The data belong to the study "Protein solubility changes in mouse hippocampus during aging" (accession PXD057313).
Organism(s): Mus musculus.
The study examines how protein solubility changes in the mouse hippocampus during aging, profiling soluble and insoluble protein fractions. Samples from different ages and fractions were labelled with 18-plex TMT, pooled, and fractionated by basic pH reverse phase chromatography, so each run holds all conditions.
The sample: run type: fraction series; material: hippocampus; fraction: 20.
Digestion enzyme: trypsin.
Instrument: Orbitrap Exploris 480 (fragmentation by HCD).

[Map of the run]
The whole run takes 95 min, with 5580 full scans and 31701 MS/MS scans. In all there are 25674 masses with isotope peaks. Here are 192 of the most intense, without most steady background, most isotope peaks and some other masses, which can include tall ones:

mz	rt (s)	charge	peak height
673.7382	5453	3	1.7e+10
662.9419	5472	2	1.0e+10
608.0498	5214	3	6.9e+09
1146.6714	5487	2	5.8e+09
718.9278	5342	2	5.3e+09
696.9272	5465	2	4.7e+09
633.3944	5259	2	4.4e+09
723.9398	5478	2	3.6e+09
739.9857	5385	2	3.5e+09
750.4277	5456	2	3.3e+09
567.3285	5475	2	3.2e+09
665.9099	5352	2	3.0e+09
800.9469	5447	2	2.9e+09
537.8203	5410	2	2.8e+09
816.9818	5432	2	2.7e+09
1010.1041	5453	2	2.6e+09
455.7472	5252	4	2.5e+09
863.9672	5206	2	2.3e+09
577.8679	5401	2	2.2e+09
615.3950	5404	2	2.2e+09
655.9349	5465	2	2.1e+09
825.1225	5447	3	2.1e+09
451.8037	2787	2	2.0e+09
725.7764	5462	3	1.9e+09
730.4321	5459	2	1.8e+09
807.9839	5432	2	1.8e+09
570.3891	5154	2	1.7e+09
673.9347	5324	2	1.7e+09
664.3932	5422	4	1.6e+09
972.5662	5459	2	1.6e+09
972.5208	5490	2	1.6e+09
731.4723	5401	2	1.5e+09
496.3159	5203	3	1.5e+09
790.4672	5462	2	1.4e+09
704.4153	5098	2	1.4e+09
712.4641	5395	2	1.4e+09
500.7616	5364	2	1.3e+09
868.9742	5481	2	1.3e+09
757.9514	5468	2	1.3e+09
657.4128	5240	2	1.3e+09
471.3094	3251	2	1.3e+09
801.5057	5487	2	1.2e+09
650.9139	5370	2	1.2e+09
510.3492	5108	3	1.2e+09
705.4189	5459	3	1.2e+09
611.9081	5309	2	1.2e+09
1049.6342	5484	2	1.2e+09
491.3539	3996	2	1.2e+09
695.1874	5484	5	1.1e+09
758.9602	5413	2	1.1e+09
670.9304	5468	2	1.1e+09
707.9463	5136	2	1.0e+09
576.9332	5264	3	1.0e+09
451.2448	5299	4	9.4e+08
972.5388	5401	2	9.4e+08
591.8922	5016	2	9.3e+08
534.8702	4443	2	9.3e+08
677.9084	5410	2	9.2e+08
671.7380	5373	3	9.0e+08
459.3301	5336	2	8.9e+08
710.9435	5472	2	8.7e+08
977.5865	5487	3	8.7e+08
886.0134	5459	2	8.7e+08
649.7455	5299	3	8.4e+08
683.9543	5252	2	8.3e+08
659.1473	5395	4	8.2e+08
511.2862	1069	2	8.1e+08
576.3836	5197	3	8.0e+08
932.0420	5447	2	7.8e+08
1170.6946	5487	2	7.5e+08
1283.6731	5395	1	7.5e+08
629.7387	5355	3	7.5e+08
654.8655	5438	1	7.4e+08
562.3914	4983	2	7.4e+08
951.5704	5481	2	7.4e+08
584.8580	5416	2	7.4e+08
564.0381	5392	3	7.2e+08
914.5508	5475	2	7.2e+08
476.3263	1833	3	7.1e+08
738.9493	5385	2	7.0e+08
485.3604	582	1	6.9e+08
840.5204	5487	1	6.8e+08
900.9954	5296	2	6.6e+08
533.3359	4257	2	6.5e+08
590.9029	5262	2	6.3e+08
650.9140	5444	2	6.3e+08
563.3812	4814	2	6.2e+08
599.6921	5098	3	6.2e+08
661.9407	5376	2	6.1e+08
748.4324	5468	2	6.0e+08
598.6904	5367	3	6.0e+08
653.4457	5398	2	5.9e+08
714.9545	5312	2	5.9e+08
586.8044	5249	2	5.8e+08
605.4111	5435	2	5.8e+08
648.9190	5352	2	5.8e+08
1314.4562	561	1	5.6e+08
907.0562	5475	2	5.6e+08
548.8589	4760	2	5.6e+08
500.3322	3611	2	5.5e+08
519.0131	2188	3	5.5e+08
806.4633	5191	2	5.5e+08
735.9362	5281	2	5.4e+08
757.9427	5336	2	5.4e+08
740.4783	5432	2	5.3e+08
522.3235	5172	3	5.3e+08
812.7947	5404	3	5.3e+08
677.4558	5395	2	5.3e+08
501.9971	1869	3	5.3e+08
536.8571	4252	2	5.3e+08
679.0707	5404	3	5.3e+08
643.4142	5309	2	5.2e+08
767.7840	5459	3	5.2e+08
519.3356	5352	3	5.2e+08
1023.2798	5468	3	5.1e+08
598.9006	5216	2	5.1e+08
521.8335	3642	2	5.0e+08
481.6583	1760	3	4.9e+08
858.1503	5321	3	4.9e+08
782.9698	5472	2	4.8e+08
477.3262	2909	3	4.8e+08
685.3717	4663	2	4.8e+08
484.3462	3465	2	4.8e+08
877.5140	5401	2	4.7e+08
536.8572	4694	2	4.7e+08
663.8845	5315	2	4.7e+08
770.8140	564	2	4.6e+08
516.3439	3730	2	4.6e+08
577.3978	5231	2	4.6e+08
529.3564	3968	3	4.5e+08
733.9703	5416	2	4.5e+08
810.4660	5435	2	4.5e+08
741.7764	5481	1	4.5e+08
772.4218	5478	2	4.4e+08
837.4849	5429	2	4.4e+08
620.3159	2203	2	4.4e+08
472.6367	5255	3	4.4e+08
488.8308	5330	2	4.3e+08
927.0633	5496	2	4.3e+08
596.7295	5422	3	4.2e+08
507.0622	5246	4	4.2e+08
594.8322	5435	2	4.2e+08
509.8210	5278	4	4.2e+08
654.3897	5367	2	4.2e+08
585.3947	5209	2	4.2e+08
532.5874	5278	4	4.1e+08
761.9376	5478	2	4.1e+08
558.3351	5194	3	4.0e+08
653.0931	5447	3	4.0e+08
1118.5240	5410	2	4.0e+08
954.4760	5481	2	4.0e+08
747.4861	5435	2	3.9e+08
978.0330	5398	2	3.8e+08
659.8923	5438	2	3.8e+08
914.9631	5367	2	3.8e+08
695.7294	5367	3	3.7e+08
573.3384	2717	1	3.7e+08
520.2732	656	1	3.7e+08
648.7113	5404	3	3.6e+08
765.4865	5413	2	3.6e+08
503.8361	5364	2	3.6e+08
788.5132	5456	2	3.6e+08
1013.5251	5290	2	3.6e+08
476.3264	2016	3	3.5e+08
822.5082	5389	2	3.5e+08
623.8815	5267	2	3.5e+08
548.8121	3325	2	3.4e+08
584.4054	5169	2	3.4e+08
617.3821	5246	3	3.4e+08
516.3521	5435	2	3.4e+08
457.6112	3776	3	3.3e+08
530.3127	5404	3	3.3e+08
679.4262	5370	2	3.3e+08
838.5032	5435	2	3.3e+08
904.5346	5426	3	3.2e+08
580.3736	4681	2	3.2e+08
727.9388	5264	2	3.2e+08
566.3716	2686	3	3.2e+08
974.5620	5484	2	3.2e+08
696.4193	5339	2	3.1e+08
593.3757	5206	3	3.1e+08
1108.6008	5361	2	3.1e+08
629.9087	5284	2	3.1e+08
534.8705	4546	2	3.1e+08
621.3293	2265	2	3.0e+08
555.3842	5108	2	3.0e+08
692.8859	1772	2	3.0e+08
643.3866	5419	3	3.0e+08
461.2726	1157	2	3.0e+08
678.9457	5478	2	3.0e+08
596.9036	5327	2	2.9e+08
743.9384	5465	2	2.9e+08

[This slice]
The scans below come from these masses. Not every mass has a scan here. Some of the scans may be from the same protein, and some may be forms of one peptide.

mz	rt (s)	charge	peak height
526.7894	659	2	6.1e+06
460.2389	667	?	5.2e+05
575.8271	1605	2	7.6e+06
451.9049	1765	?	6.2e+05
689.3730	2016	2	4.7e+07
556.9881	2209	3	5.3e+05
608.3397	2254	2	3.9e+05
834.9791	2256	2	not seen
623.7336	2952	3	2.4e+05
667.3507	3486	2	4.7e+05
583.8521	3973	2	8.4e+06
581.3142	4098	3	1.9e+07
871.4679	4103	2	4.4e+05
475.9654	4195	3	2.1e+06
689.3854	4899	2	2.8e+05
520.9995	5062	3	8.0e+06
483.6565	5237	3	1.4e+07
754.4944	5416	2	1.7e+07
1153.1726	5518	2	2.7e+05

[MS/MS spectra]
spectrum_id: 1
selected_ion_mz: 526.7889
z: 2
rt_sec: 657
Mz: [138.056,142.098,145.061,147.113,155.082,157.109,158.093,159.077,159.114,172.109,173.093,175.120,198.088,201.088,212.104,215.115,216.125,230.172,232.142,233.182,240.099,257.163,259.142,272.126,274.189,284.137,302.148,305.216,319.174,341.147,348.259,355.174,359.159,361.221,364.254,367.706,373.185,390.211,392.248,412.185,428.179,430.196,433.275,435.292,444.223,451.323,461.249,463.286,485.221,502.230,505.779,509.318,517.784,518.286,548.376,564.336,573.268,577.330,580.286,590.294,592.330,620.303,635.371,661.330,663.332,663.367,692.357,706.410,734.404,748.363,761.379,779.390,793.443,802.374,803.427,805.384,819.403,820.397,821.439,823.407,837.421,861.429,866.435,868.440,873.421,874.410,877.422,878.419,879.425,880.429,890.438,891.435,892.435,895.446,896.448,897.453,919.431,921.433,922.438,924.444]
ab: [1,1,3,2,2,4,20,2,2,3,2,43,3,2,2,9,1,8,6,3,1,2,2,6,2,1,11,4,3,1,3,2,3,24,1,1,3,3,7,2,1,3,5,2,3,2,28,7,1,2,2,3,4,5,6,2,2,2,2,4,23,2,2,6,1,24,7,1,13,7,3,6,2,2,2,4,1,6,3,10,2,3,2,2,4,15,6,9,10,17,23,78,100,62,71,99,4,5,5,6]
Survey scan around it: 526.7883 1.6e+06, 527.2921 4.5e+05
Peak identities:
ion	m/z
y1	175.120
y2	232.142
y3	319.174
y4	390.211
y5	461.249
y6	590.294
y7	661.330
b1	392.248
b2	463.286
b3	592.330
b4	663.367
b5	734.404
b6	821.439
y1-H2O	157.109
y1-NH3	158.093
y2-NH3	215.115
y3-NH3	302.148
y4-NH3	373.185
y5-NH3	444.223
y6-NH3	573.268
b6-H2O	803.427
a1	364.254
a2	435.292
a3	564.336
a4	635.371
a5	706.410
a6	793.443
precursor-H2O^2	517.784
internal AEA	272.126
internal EAAS	359.159
cleaved tag	305.216
precursor-H2O^2 M+1	518.286
Proposed peptides: {"[TMTpro]-SAEAASGR": "99%"}

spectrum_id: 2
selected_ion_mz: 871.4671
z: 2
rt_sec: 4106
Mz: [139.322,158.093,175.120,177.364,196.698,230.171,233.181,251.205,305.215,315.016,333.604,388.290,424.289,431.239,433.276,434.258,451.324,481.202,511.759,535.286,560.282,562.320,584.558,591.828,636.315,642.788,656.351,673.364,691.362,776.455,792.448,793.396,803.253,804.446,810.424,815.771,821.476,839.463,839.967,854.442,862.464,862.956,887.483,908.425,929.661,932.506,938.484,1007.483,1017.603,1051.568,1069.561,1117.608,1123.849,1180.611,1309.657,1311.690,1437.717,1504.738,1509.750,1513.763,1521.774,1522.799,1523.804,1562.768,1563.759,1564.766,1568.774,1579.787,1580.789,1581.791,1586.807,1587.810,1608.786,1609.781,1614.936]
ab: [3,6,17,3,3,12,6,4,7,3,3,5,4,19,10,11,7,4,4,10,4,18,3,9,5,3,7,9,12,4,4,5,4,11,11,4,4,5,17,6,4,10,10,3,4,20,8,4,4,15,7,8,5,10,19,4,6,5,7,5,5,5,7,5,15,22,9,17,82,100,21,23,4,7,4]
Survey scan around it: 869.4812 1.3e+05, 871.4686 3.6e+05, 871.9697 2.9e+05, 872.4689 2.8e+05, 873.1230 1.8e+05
Peak identities:
ion	m/z
y1	175.120
y3	431.239
y4	560.282
y5	673.364
y6	810.424
y7	938.484
y8	1051.568
y9	1180.611
y10	1309.657
b1	433.276
b2	562.320
b3	691.362
b4	804.446
b5	932.506
b6	1069.561
b6^2	535.286
b7^2	591.828
b8	1311.690
b8^2	656.351
y1-NH3	158.093
y6-NH3	793.396
a4	776.455
precursor-H2O^2	862.464
precursor-NH3^2	862.956
cleaved tag	305.215
Proposed peptides: {"[TMTpro]-QEELQHLEQQR": "99%"}

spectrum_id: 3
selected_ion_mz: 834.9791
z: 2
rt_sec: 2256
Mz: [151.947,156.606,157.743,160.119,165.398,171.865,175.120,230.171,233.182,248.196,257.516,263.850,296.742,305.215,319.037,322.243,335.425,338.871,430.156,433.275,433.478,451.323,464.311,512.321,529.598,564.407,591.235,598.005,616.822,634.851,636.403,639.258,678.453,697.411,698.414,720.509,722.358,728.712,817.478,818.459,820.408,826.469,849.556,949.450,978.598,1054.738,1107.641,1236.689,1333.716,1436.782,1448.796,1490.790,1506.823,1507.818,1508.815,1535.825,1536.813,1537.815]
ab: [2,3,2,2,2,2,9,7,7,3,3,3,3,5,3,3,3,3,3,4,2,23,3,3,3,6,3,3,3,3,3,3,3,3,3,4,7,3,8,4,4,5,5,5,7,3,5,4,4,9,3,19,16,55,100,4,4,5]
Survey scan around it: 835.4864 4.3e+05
Peak identities:
ion	m/z
y1	175.120
y3	720.509
y4	849.556
y5	978.598
y6	1107.641
y7	1236.689
b1	433.275
b4	820.408
b5	949.450
precursor-NH3^2	826.469
cleaved tag	305.215
Proposed peptides: {"[TMTpro]-QEEEEIK[TMTpro]R": "90%"}

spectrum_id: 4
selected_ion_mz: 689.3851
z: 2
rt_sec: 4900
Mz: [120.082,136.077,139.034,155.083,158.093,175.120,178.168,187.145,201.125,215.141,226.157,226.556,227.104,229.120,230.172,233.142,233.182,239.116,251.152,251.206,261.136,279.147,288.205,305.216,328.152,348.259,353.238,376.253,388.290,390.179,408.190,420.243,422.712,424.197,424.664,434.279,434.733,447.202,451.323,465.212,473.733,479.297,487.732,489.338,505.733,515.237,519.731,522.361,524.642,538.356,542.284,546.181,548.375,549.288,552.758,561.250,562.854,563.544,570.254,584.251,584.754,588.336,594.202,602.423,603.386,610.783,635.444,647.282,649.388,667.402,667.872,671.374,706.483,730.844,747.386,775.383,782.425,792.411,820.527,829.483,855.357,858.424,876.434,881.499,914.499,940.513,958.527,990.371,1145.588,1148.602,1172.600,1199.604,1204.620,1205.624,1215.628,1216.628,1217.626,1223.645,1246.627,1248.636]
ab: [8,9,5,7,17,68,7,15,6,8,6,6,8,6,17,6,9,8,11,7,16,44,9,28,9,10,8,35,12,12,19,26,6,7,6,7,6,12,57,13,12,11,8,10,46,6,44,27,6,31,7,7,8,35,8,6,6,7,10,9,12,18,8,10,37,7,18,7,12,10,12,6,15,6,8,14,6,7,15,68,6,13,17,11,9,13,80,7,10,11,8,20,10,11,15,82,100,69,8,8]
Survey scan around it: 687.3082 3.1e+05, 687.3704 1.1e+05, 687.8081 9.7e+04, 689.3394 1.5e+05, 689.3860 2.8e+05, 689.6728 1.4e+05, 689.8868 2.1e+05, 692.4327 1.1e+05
Peak identities:
ion	m/z
y1	175.120
y2	288.205
y5	603.386
y7	829.483
y8	958.527
b1	420.243
b2	549.288
b4	775.383
b5	876.434
y1-NH3	158.093
y8-H2O	940.513
b5-H2O	858.424
a4	747.386
internal PET	328.152
internal PETLT	542.284
cleaved tag	305.216
Proposed peptides: {"[TMTpro]-DEPETLTLR": "98%"}

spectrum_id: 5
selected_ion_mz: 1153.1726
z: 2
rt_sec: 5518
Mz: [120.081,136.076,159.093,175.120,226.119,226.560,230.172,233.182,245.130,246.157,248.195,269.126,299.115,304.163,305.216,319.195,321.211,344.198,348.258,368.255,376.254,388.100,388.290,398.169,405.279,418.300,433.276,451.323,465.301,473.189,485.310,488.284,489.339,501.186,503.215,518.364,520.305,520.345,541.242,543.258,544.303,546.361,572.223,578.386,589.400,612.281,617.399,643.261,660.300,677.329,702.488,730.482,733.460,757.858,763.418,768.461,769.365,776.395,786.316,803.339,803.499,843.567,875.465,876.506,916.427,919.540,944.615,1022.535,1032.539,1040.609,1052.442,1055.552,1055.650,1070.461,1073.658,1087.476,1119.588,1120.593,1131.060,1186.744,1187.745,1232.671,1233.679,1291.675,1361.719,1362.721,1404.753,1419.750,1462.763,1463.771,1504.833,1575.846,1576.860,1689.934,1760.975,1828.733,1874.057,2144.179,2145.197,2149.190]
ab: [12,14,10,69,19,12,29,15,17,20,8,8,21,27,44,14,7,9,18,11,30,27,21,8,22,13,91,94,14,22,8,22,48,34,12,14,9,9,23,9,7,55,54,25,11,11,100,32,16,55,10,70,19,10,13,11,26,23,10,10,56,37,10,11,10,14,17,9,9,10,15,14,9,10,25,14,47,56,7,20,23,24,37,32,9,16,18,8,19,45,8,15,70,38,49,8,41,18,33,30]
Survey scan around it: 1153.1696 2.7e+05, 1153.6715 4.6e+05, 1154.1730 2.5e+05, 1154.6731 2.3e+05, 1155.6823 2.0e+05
Peak identities:
ion	m/z
y1	175.120
y2	304.163
y5	677.329
y6	776.395
y7	875.465
y8	1022.535
y9	1119.588
y10	1232.671
y11	1361.719
y12	1462.763
y13	1575.846
b1	433.276
b2	546.361
b3	617.399
b4	730.482
b5	843.567
b6	944.615
b7	1073.658
b8	1186.744
y5-NH3	660.300
b7-H2O	1055.650
a1	405.279
a2	518.364
a3	589.400
a4	702.488
internal PFV	344.198
internal PFEE	503.215
imm(F)	120.081
cleaved tag	305.216
y9 M+1	1120.593
b8 M+1	1187.745
y10 M+1	1233.679
Proposed peptides: {"[TMTpro]-QLAILTELPFVVPFEER": "99%"}

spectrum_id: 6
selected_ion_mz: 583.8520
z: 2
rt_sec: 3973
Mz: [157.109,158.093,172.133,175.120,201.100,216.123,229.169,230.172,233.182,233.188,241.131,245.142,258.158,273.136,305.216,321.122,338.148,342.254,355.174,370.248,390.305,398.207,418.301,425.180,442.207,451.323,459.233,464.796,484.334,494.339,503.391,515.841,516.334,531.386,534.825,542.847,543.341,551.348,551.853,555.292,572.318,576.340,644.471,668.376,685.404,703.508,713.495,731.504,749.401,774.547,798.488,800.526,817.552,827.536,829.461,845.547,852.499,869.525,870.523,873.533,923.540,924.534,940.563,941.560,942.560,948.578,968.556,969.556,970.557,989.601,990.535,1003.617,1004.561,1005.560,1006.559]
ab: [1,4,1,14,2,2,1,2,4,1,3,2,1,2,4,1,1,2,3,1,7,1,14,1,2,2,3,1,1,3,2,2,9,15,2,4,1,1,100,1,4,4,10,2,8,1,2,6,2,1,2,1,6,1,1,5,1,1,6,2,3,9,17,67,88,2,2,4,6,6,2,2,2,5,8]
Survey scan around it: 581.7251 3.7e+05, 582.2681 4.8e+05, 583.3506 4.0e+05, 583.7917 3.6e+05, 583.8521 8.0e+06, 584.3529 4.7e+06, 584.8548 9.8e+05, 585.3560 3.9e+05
Peak identities:
ion	m/z
y1	175.120
y6	749.401
b1	418.301
b2	531.386
b3	644.471
b4	731.504
b5	845.547
y1-H2O	157.109
y1-NH3	158.093
y2-CH4SO	258.158
y4-CH4SO	459.233
y5-CH4SO	572.318
y6-CH4SO	685.404
b4-H2O	713.495
b5-H2O	827.536
a1	390.305
a2	503.391
a4	703.508
a5	817.552
precursor-CH4SO^2	551.853
cleaved tag	305.216
Proposed peptides: {"[TMTpro]-IILSNM[Oxidation]R": "98%"}

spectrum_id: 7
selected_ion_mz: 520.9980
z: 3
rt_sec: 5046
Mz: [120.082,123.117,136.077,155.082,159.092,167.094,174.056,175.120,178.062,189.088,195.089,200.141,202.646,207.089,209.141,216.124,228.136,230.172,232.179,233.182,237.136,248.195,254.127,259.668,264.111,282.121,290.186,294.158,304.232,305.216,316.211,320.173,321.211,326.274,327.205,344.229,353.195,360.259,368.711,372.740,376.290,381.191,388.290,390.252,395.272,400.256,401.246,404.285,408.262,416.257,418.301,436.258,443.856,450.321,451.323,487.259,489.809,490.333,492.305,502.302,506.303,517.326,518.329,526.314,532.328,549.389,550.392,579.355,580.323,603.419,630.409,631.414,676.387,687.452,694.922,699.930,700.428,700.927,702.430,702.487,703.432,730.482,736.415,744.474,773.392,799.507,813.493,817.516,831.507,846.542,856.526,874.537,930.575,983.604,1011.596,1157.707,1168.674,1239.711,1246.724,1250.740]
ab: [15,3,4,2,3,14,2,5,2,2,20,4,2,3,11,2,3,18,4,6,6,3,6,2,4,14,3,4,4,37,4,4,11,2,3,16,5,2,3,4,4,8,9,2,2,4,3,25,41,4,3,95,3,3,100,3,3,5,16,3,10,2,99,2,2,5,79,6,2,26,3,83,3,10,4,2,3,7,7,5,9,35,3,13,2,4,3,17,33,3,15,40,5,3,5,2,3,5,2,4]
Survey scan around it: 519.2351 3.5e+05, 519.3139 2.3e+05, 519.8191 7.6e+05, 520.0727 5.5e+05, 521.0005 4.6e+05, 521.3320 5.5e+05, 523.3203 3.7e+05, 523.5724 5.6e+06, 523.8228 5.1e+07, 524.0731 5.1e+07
Peak identities:
ion	m/z
y1	451.323
y2	550.392
y3	687.452
y3^2	344.229
y4	744.474
y4^2	372.740
y5	831.507
y5^2	416.257
y6	930.575
y8	1157.707
y8^2	579.355
b1	404.285
b2	518.329
b3	631.414
b4	730.482
b5	817.516
b6	874.537
b7	1011.596
b7^2	506.303
y5-H2O	813.493
b5-H2O	799.507
b6-H2O	856.526
a1	376.290
a2	490.333
a3	603.419
a4	702.487
a6	846.542
a7	983.604
internal GH-CO	167.094
internal GH	195.089
internal NL-CO	200.141
internal HV-CO	209.141
internal NL	228.136
internal HV	237.136
internal SGH-H2O	264.111
internal SGH	282.121
internal GHV	294.158
internal NLV	327.205
internal VSGH	381.191
cleaved tag	305.216
Proposed peptides: {"[TMTpro]-VNLVSGHVK[TMTpro]": "99%"}

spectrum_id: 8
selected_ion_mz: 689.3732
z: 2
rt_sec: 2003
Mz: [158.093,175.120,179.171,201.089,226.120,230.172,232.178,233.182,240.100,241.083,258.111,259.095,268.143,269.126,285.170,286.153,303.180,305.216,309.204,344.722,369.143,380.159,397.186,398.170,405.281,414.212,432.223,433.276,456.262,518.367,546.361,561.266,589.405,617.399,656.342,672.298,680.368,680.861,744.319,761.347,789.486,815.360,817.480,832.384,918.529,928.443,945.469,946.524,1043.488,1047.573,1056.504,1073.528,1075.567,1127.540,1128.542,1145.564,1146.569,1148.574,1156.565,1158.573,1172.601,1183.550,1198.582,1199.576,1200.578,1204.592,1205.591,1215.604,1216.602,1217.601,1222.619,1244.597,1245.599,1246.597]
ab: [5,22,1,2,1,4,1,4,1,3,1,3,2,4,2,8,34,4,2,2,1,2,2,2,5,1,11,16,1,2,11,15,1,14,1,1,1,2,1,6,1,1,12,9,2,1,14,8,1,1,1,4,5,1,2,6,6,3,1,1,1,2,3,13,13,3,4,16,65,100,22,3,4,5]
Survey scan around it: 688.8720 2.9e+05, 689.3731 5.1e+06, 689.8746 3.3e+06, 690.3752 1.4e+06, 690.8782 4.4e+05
Peak identities:
ion	m/z
y1	175.120
y2	303.180
y3	432.223
y4	561.266
y6	761.347
y7	832.384
y8	945.469
b1	433.276
b2	546.361
b3	617.399
b5	817.480
b6	946.524
b7	1075.567
y1-NH3	158.093
y2-H2O	285.170
y2-NH3	286.153
y3-H2O	414.212
y5-H2O	672.298
y6-NH3	744.319
y7-NH3	815.360
y8-NH3	928.443
a1	405.281
a2	518.367
a3	589.405
a5	789.486
a6	918.529
a7	1047.573
precursor-H2O^2	680.368
precursor-NH3^2	680.861
cleaved tag	305.216
Proposed peptides: {"[TMTpro]-QLAAEEEQR": "99%"}

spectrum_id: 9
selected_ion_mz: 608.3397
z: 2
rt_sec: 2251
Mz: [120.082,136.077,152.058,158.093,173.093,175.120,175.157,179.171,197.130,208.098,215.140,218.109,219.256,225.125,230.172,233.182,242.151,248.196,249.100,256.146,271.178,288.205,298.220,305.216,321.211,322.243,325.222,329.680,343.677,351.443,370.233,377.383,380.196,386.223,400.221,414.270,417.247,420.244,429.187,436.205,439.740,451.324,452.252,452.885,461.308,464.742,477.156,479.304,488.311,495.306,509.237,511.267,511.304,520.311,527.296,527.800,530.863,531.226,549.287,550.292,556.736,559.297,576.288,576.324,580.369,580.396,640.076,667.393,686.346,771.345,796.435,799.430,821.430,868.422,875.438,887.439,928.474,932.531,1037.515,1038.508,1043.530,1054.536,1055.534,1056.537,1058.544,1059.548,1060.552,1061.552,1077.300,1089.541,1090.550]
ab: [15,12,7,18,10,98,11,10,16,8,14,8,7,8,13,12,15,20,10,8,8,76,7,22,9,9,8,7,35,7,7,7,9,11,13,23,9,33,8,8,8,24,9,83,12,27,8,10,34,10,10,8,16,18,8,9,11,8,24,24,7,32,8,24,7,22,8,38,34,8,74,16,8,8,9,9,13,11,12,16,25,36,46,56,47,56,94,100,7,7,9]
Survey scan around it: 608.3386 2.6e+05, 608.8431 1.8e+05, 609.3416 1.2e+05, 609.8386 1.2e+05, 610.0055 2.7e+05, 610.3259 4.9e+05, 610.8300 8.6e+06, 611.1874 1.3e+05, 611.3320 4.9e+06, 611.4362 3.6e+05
Peak identities:
ion	m/z
y1	175.120
y2	288.205
y3	417.247
y5	667.393
y6	796.435
b1	420.244
b2	549.287
b3	686.346
b4	799.430
b4^2	400.221
b5	928.474
b5^2	464.742
y1-NH3	158.093
y2-NH3	271.178
internal EHL	380.196
internal EHLE	509.237
cleaved tag	305.216
Proposed peptides: {"[TMTpro]-DEHLELR": "98%"}

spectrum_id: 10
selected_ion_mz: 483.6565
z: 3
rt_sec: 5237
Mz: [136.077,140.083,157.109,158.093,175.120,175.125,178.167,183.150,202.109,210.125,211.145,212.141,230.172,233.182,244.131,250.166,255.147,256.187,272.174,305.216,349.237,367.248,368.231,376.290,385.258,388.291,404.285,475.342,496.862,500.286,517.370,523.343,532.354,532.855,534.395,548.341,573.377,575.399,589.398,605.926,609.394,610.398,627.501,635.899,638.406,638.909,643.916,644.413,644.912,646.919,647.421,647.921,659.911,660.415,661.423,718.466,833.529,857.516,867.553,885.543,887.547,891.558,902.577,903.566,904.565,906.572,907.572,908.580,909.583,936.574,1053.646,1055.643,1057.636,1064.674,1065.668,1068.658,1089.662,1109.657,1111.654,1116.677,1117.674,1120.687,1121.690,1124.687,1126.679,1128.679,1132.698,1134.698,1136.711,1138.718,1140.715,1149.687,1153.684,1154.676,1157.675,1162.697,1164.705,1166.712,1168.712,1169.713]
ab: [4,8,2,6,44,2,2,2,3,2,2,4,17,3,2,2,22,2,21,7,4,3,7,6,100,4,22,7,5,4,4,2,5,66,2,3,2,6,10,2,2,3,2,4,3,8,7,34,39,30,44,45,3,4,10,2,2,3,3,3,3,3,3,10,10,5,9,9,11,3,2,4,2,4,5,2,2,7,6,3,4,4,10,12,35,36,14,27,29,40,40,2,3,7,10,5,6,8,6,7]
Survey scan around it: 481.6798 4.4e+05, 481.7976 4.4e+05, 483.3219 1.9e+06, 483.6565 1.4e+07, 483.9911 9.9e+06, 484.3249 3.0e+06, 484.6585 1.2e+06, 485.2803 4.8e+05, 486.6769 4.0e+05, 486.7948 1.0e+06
Peak identities:
ion	m/z
y1	175.120
y2	272.174
y3	385.258
y4	500.286
y6^2	523.343
b1	404.285
b2	517.370
b3^2	475.342
b4^2	532.855
b5^2	589.398
y1-H2O	157.109
y1-NH3	158.093
y2-NH3	255.147
y3-H2O	367.248
y3-NH3	368.231
a1	376.290
internal LK[TMTpro]D	661.423
cleaved tag	305.216
Proposed peptides: {"[TMTpro]-VLK[TMTpro]DLPR": "99%"}

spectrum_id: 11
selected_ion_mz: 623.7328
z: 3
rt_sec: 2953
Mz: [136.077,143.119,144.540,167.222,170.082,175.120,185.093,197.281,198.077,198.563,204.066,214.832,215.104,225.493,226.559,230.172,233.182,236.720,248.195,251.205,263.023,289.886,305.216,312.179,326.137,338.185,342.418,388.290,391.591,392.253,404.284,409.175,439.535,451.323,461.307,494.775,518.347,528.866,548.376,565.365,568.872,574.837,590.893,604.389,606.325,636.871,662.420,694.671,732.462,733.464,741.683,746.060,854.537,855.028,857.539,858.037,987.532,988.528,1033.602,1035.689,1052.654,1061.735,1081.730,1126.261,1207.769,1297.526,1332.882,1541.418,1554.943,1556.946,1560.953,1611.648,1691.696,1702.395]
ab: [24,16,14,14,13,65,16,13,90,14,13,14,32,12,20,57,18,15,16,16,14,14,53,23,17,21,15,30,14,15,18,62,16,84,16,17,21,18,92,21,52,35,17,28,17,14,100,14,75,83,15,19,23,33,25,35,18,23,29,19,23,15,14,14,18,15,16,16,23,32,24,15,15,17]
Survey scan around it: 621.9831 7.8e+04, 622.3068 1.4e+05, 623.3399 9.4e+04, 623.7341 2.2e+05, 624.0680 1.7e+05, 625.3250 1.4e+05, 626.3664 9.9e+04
Peak identities:
ion	m/z
y1	451.323
y2	565.365
y3	662.420
y4	733.464
y7	1033.602
b1	404.284
b4	1035.689
b4^2	518.347
b5^2	568.872
b6	1207.769
b6^2	604.389
cleaved tag	305.216
Proposed peptides: {"[TMTpro]-VK[TMTpro]AQTAPNK[TMTpro]": "99%"}

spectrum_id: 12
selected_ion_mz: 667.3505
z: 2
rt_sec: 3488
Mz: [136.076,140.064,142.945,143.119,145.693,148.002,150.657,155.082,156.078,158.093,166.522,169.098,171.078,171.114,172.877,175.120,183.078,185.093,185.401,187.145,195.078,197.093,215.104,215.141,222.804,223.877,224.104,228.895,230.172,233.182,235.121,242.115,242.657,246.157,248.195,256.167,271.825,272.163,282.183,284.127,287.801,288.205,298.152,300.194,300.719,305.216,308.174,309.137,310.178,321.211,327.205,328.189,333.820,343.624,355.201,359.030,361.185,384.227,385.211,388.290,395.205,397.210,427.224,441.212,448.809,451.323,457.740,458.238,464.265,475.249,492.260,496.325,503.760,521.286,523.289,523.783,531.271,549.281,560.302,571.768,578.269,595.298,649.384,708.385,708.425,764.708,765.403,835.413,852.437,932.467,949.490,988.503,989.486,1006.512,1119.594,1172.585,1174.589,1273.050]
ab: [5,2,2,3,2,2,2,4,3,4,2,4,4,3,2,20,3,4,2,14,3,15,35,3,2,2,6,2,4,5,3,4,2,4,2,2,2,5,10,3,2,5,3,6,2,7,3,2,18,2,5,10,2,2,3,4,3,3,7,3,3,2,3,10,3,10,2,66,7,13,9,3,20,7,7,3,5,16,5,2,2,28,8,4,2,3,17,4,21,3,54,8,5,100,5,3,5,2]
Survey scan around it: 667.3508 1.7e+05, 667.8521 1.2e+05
Peak identities:
ion	m/z
y1	175.120
y3	361.185
y4	458.238
y5	595.298
y6	708.385
y7	765.403
y8	852.437
y9	949.490
y9^2	475.249
y10	1006.512
y10^2	503.760
y11	1119.594
y11^2	560.302
b2	215.104
b3	328.189
b4	385.211
y1-NH3	158.093
y4-NH3	441.212
y5-NH3	578.269
y8-NH3	835.413
y9-NH3	932.467
y10-H2O	988.503
y10-NH3	989.486
b2-H2O	197.093
b3-H2O	310.178
a3	300.194
internal IG-CO	143.119
internal GP	155.082
internal IG	171.114
internal PS	185.093
internal TI-CO	187.145
internal TI	215.141
internal GPS-H2O	224.104
internal HP	235.121
internal GPS	242.115
internal TIG	272.163
internal PGE	284.127
internal GLH	308.174
internal IGPS	355.201
internal SGLH	395.205
internal PSGLH	492.260
Proposed peptides: {"[Acetyl]-ATIGPSGLHPGER": "99%"}

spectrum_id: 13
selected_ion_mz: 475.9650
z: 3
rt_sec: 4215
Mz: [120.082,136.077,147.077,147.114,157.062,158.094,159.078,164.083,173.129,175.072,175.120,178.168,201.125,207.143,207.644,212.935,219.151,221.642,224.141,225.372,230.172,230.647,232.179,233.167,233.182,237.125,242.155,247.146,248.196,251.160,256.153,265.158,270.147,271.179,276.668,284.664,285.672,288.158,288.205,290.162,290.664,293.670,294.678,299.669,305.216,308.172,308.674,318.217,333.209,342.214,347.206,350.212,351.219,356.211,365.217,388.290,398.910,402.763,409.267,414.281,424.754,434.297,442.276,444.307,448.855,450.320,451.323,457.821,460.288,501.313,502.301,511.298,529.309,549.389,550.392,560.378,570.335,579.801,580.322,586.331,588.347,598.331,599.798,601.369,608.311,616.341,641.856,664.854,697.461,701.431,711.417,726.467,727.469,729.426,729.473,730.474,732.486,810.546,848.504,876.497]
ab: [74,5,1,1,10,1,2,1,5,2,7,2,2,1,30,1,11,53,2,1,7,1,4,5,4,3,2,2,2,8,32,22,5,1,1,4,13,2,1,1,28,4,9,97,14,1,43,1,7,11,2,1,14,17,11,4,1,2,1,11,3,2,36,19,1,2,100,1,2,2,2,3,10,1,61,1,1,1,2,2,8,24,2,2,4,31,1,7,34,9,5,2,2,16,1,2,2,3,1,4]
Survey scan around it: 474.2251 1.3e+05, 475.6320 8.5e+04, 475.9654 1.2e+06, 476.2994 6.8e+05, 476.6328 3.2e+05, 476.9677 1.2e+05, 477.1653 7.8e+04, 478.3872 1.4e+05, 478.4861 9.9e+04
Peak identities:
ion	m/z
y1	451.323
y2	550.392
y3	697.461
y4	810.546
b1	442.276
b1^2	221.642
b2	529.309
b2^2	265.158
b3	616.341
b3^2	308.674
b4	729.426
b4^2	365.217
b5	876.497
y1-NH3	434.297
b2-H2O	511.298
b2-H2O^2	256.153
b3-H2O	598.331
b3-H2O^2	299.669
b4-H2O	711.417
b4-H2O^2	356.211
a1	414.281
a2	501.313
a3	588.347
a4	701.431
a5	848.504
internal SS-CO	147.077
internal SS-H2O	157.062
internal SL-CO	173.129
internal SS	175.072
internal SL	201.125
internal FV-CO	219.151
internal FV	247.146
internal SSL-H2O	270.147
internal SSL	288.158
imm(F)	120.082
cleaved tag	305.216
Proposed peptides: {"[TMTpro]-HSSLFVK[TMTpro]": "99%"}

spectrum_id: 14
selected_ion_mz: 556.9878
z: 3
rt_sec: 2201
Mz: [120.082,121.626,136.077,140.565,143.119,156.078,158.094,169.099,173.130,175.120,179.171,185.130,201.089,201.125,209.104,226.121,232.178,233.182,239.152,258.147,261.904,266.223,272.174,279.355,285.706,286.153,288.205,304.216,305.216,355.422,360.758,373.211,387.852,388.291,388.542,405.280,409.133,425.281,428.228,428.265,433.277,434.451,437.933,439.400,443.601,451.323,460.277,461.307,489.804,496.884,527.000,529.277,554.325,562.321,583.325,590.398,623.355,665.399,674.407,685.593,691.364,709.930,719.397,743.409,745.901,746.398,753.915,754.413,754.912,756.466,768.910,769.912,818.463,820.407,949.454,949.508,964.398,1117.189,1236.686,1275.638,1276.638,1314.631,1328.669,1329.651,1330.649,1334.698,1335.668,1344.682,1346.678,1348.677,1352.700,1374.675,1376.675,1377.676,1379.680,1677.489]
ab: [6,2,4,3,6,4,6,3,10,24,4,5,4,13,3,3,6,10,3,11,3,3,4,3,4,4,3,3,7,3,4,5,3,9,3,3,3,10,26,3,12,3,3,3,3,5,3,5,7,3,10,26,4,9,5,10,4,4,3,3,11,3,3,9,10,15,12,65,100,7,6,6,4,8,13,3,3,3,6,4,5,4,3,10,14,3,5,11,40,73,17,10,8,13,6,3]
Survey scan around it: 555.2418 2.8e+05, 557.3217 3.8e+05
Same neutral mass as scan 3, at another charge. Recurring here: scan 3's b1, b4, b5, y1 and y7.
Peak identities:
ion	m/z
y1	175.120
y2^2	304.216
y3^2	360.758
y4^2	425.281
y5^2	489.804
y6^2	554.325
y7	1236.686
b1	433.277
b2	562.321
b3	691.364
b4	820.407
b5	949.454
y1-NH3	158.094
y2-NH3	590.398
a1	405.280
cleaved tag	305.216
Proposed peptides: {"[TMTpro]-QEEEEIK[TMTpro]R": "90%"}

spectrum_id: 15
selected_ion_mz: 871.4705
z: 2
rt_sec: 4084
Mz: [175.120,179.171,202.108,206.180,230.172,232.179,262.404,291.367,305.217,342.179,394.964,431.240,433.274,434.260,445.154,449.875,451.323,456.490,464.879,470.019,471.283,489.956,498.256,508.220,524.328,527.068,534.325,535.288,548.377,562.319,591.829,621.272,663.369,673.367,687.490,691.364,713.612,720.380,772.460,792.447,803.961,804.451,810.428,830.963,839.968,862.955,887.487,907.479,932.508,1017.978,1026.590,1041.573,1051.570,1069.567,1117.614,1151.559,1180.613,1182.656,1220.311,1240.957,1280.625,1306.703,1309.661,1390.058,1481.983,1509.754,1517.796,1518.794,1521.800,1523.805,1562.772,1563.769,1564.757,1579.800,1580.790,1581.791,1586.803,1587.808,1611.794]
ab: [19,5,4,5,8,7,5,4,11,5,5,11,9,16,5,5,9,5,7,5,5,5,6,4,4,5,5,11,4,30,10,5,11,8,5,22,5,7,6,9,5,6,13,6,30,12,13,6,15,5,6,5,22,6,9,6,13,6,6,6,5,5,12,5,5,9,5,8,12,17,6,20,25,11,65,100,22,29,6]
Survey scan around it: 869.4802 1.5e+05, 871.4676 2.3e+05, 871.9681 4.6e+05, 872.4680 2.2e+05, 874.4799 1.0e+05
Same precursor as scan 2 and at about the same time. The peaks in common include scan 2's b7^2, y1, y3, y5, y6, y8, y9 and y10.
Peak identities:
ion	m/z
y1	175.120
y3	431.240
y5	673.367
y6	810.428
y8	1051.570
y9	1180.613
y10	1309.661
b1	433.274
b2	562.319
b3	691.364
b4	804.451
b5	932.508
b6	1069.567
b6^2	535.288
b7	1182.656
b7^2	591.829
b9^2	720.380
a2	534.325
a3	663.369
a6	1041.573
precursor-NH3^2	862.955
cleaved tag	305.217
Proposed peptides: {"[TMTpro]-QEELQHLEQQR": "99%"}

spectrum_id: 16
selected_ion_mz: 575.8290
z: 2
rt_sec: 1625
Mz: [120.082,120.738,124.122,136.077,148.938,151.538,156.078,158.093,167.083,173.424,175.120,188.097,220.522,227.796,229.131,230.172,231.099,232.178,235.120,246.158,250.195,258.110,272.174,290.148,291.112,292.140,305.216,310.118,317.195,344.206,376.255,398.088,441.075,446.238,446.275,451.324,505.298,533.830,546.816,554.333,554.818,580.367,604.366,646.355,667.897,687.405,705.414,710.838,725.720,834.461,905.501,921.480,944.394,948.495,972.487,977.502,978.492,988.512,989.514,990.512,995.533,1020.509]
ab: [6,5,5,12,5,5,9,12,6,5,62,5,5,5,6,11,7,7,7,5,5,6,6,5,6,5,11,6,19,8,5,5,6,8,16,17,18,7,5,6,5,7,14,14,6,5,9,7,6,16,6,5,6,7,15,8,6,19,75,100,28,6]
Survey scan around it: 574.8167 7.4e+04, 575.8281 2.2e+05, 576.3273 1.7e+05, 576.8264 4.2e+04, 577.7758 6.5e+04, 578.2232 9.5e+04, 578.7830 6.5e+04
Peak identities:
ion	m/z
y1	175.120
y2	246.158
y3	317.195
y4	446.238
y6	646.355
b1	376.255
b2	505.298
b3	604.366
b4	705.414
b5	834.461
b6	905.501
y1-NH3	158.093
y2-NH3	229.131
b4-H2O	687.405
cleaved tag	305.216
Proposed peptides: {"[TMTpro]-AEVTEAAR": "99%"}

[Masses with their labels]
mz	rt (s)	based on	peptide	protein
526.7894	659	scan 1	[TMTpro]-SAEAASGR	Map7d2
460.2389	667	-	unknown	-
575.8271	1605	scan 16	[TMTpro]-AEVTEAAR	Plec
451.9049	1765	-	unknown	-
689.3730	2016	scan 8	[TMTpro]-QLAAEEEQR	Plec
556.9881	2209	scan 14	[TMTpro]-QEEEEIK[TMTpro]R	Iqsec2
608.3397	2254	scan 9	[TMTpro]-DEHLELR	Map1a
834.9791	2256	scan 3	[TMTpro]-QEEEEIK[TMTpro]R	Iqsec2
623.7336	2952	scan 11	[TMTpro]-VK[TMTpro]AQTAPNK[TMTpro]	Aars1
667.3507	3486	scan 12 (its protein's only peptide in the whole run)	[Acetyl]-ATIGPSGLHPGER	Hk3 (rests on one peptide)
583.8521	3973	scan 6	[TMTpro]-IILSNM[Oxidation]R	Iqsec2
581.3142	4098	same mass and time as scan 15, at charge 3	[TMTpro]-QEELQHLEQQR	Plec
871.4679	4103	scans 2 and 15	[TMTpro]-QEELQHLEQQR	Plec
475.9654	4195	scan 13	[TMTpro]-HSSLFVK[TMTpro]	Ube3c
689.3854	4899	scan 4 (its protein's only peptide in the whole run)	[TMTpro]-DEPETLTLR	Srcap (rests on one peptide)
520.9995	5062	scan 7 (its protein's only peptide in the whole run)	[TMTpro]-VNLVSGHVK[TMTpro]	Dcaf7 (rests on one peptide)
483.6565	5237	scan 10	[TMTpro]-VLK[TMTpro]DLPR	Pc
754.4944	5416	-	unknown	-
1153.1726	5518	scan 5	[TMTpro]-QLAILTELPFVVPFEER	Ube3c

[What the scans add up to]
- Scans 2, 8, 15 and 16: 3 peptides of Plectin (Plec, Q9QXS1). These scans cover residues 2119-2127, 2359-2366 and 2715-2725 of its 4691 residues.
- Scans 3, 6 and 14: 2 peptides of IQ motif and SEC7 domain-containing protein 2 (Iqsec2, Q5DU25). These scans cover residues 298-305 and 373-379 of its 1478 residues.
- Scans 5 and 13: 2 peptides of Ubiquitin-protein ligase E3C (Ube3c, Q80U95). These scans cover residues 124-130 and 682-698 of its 1083 residues.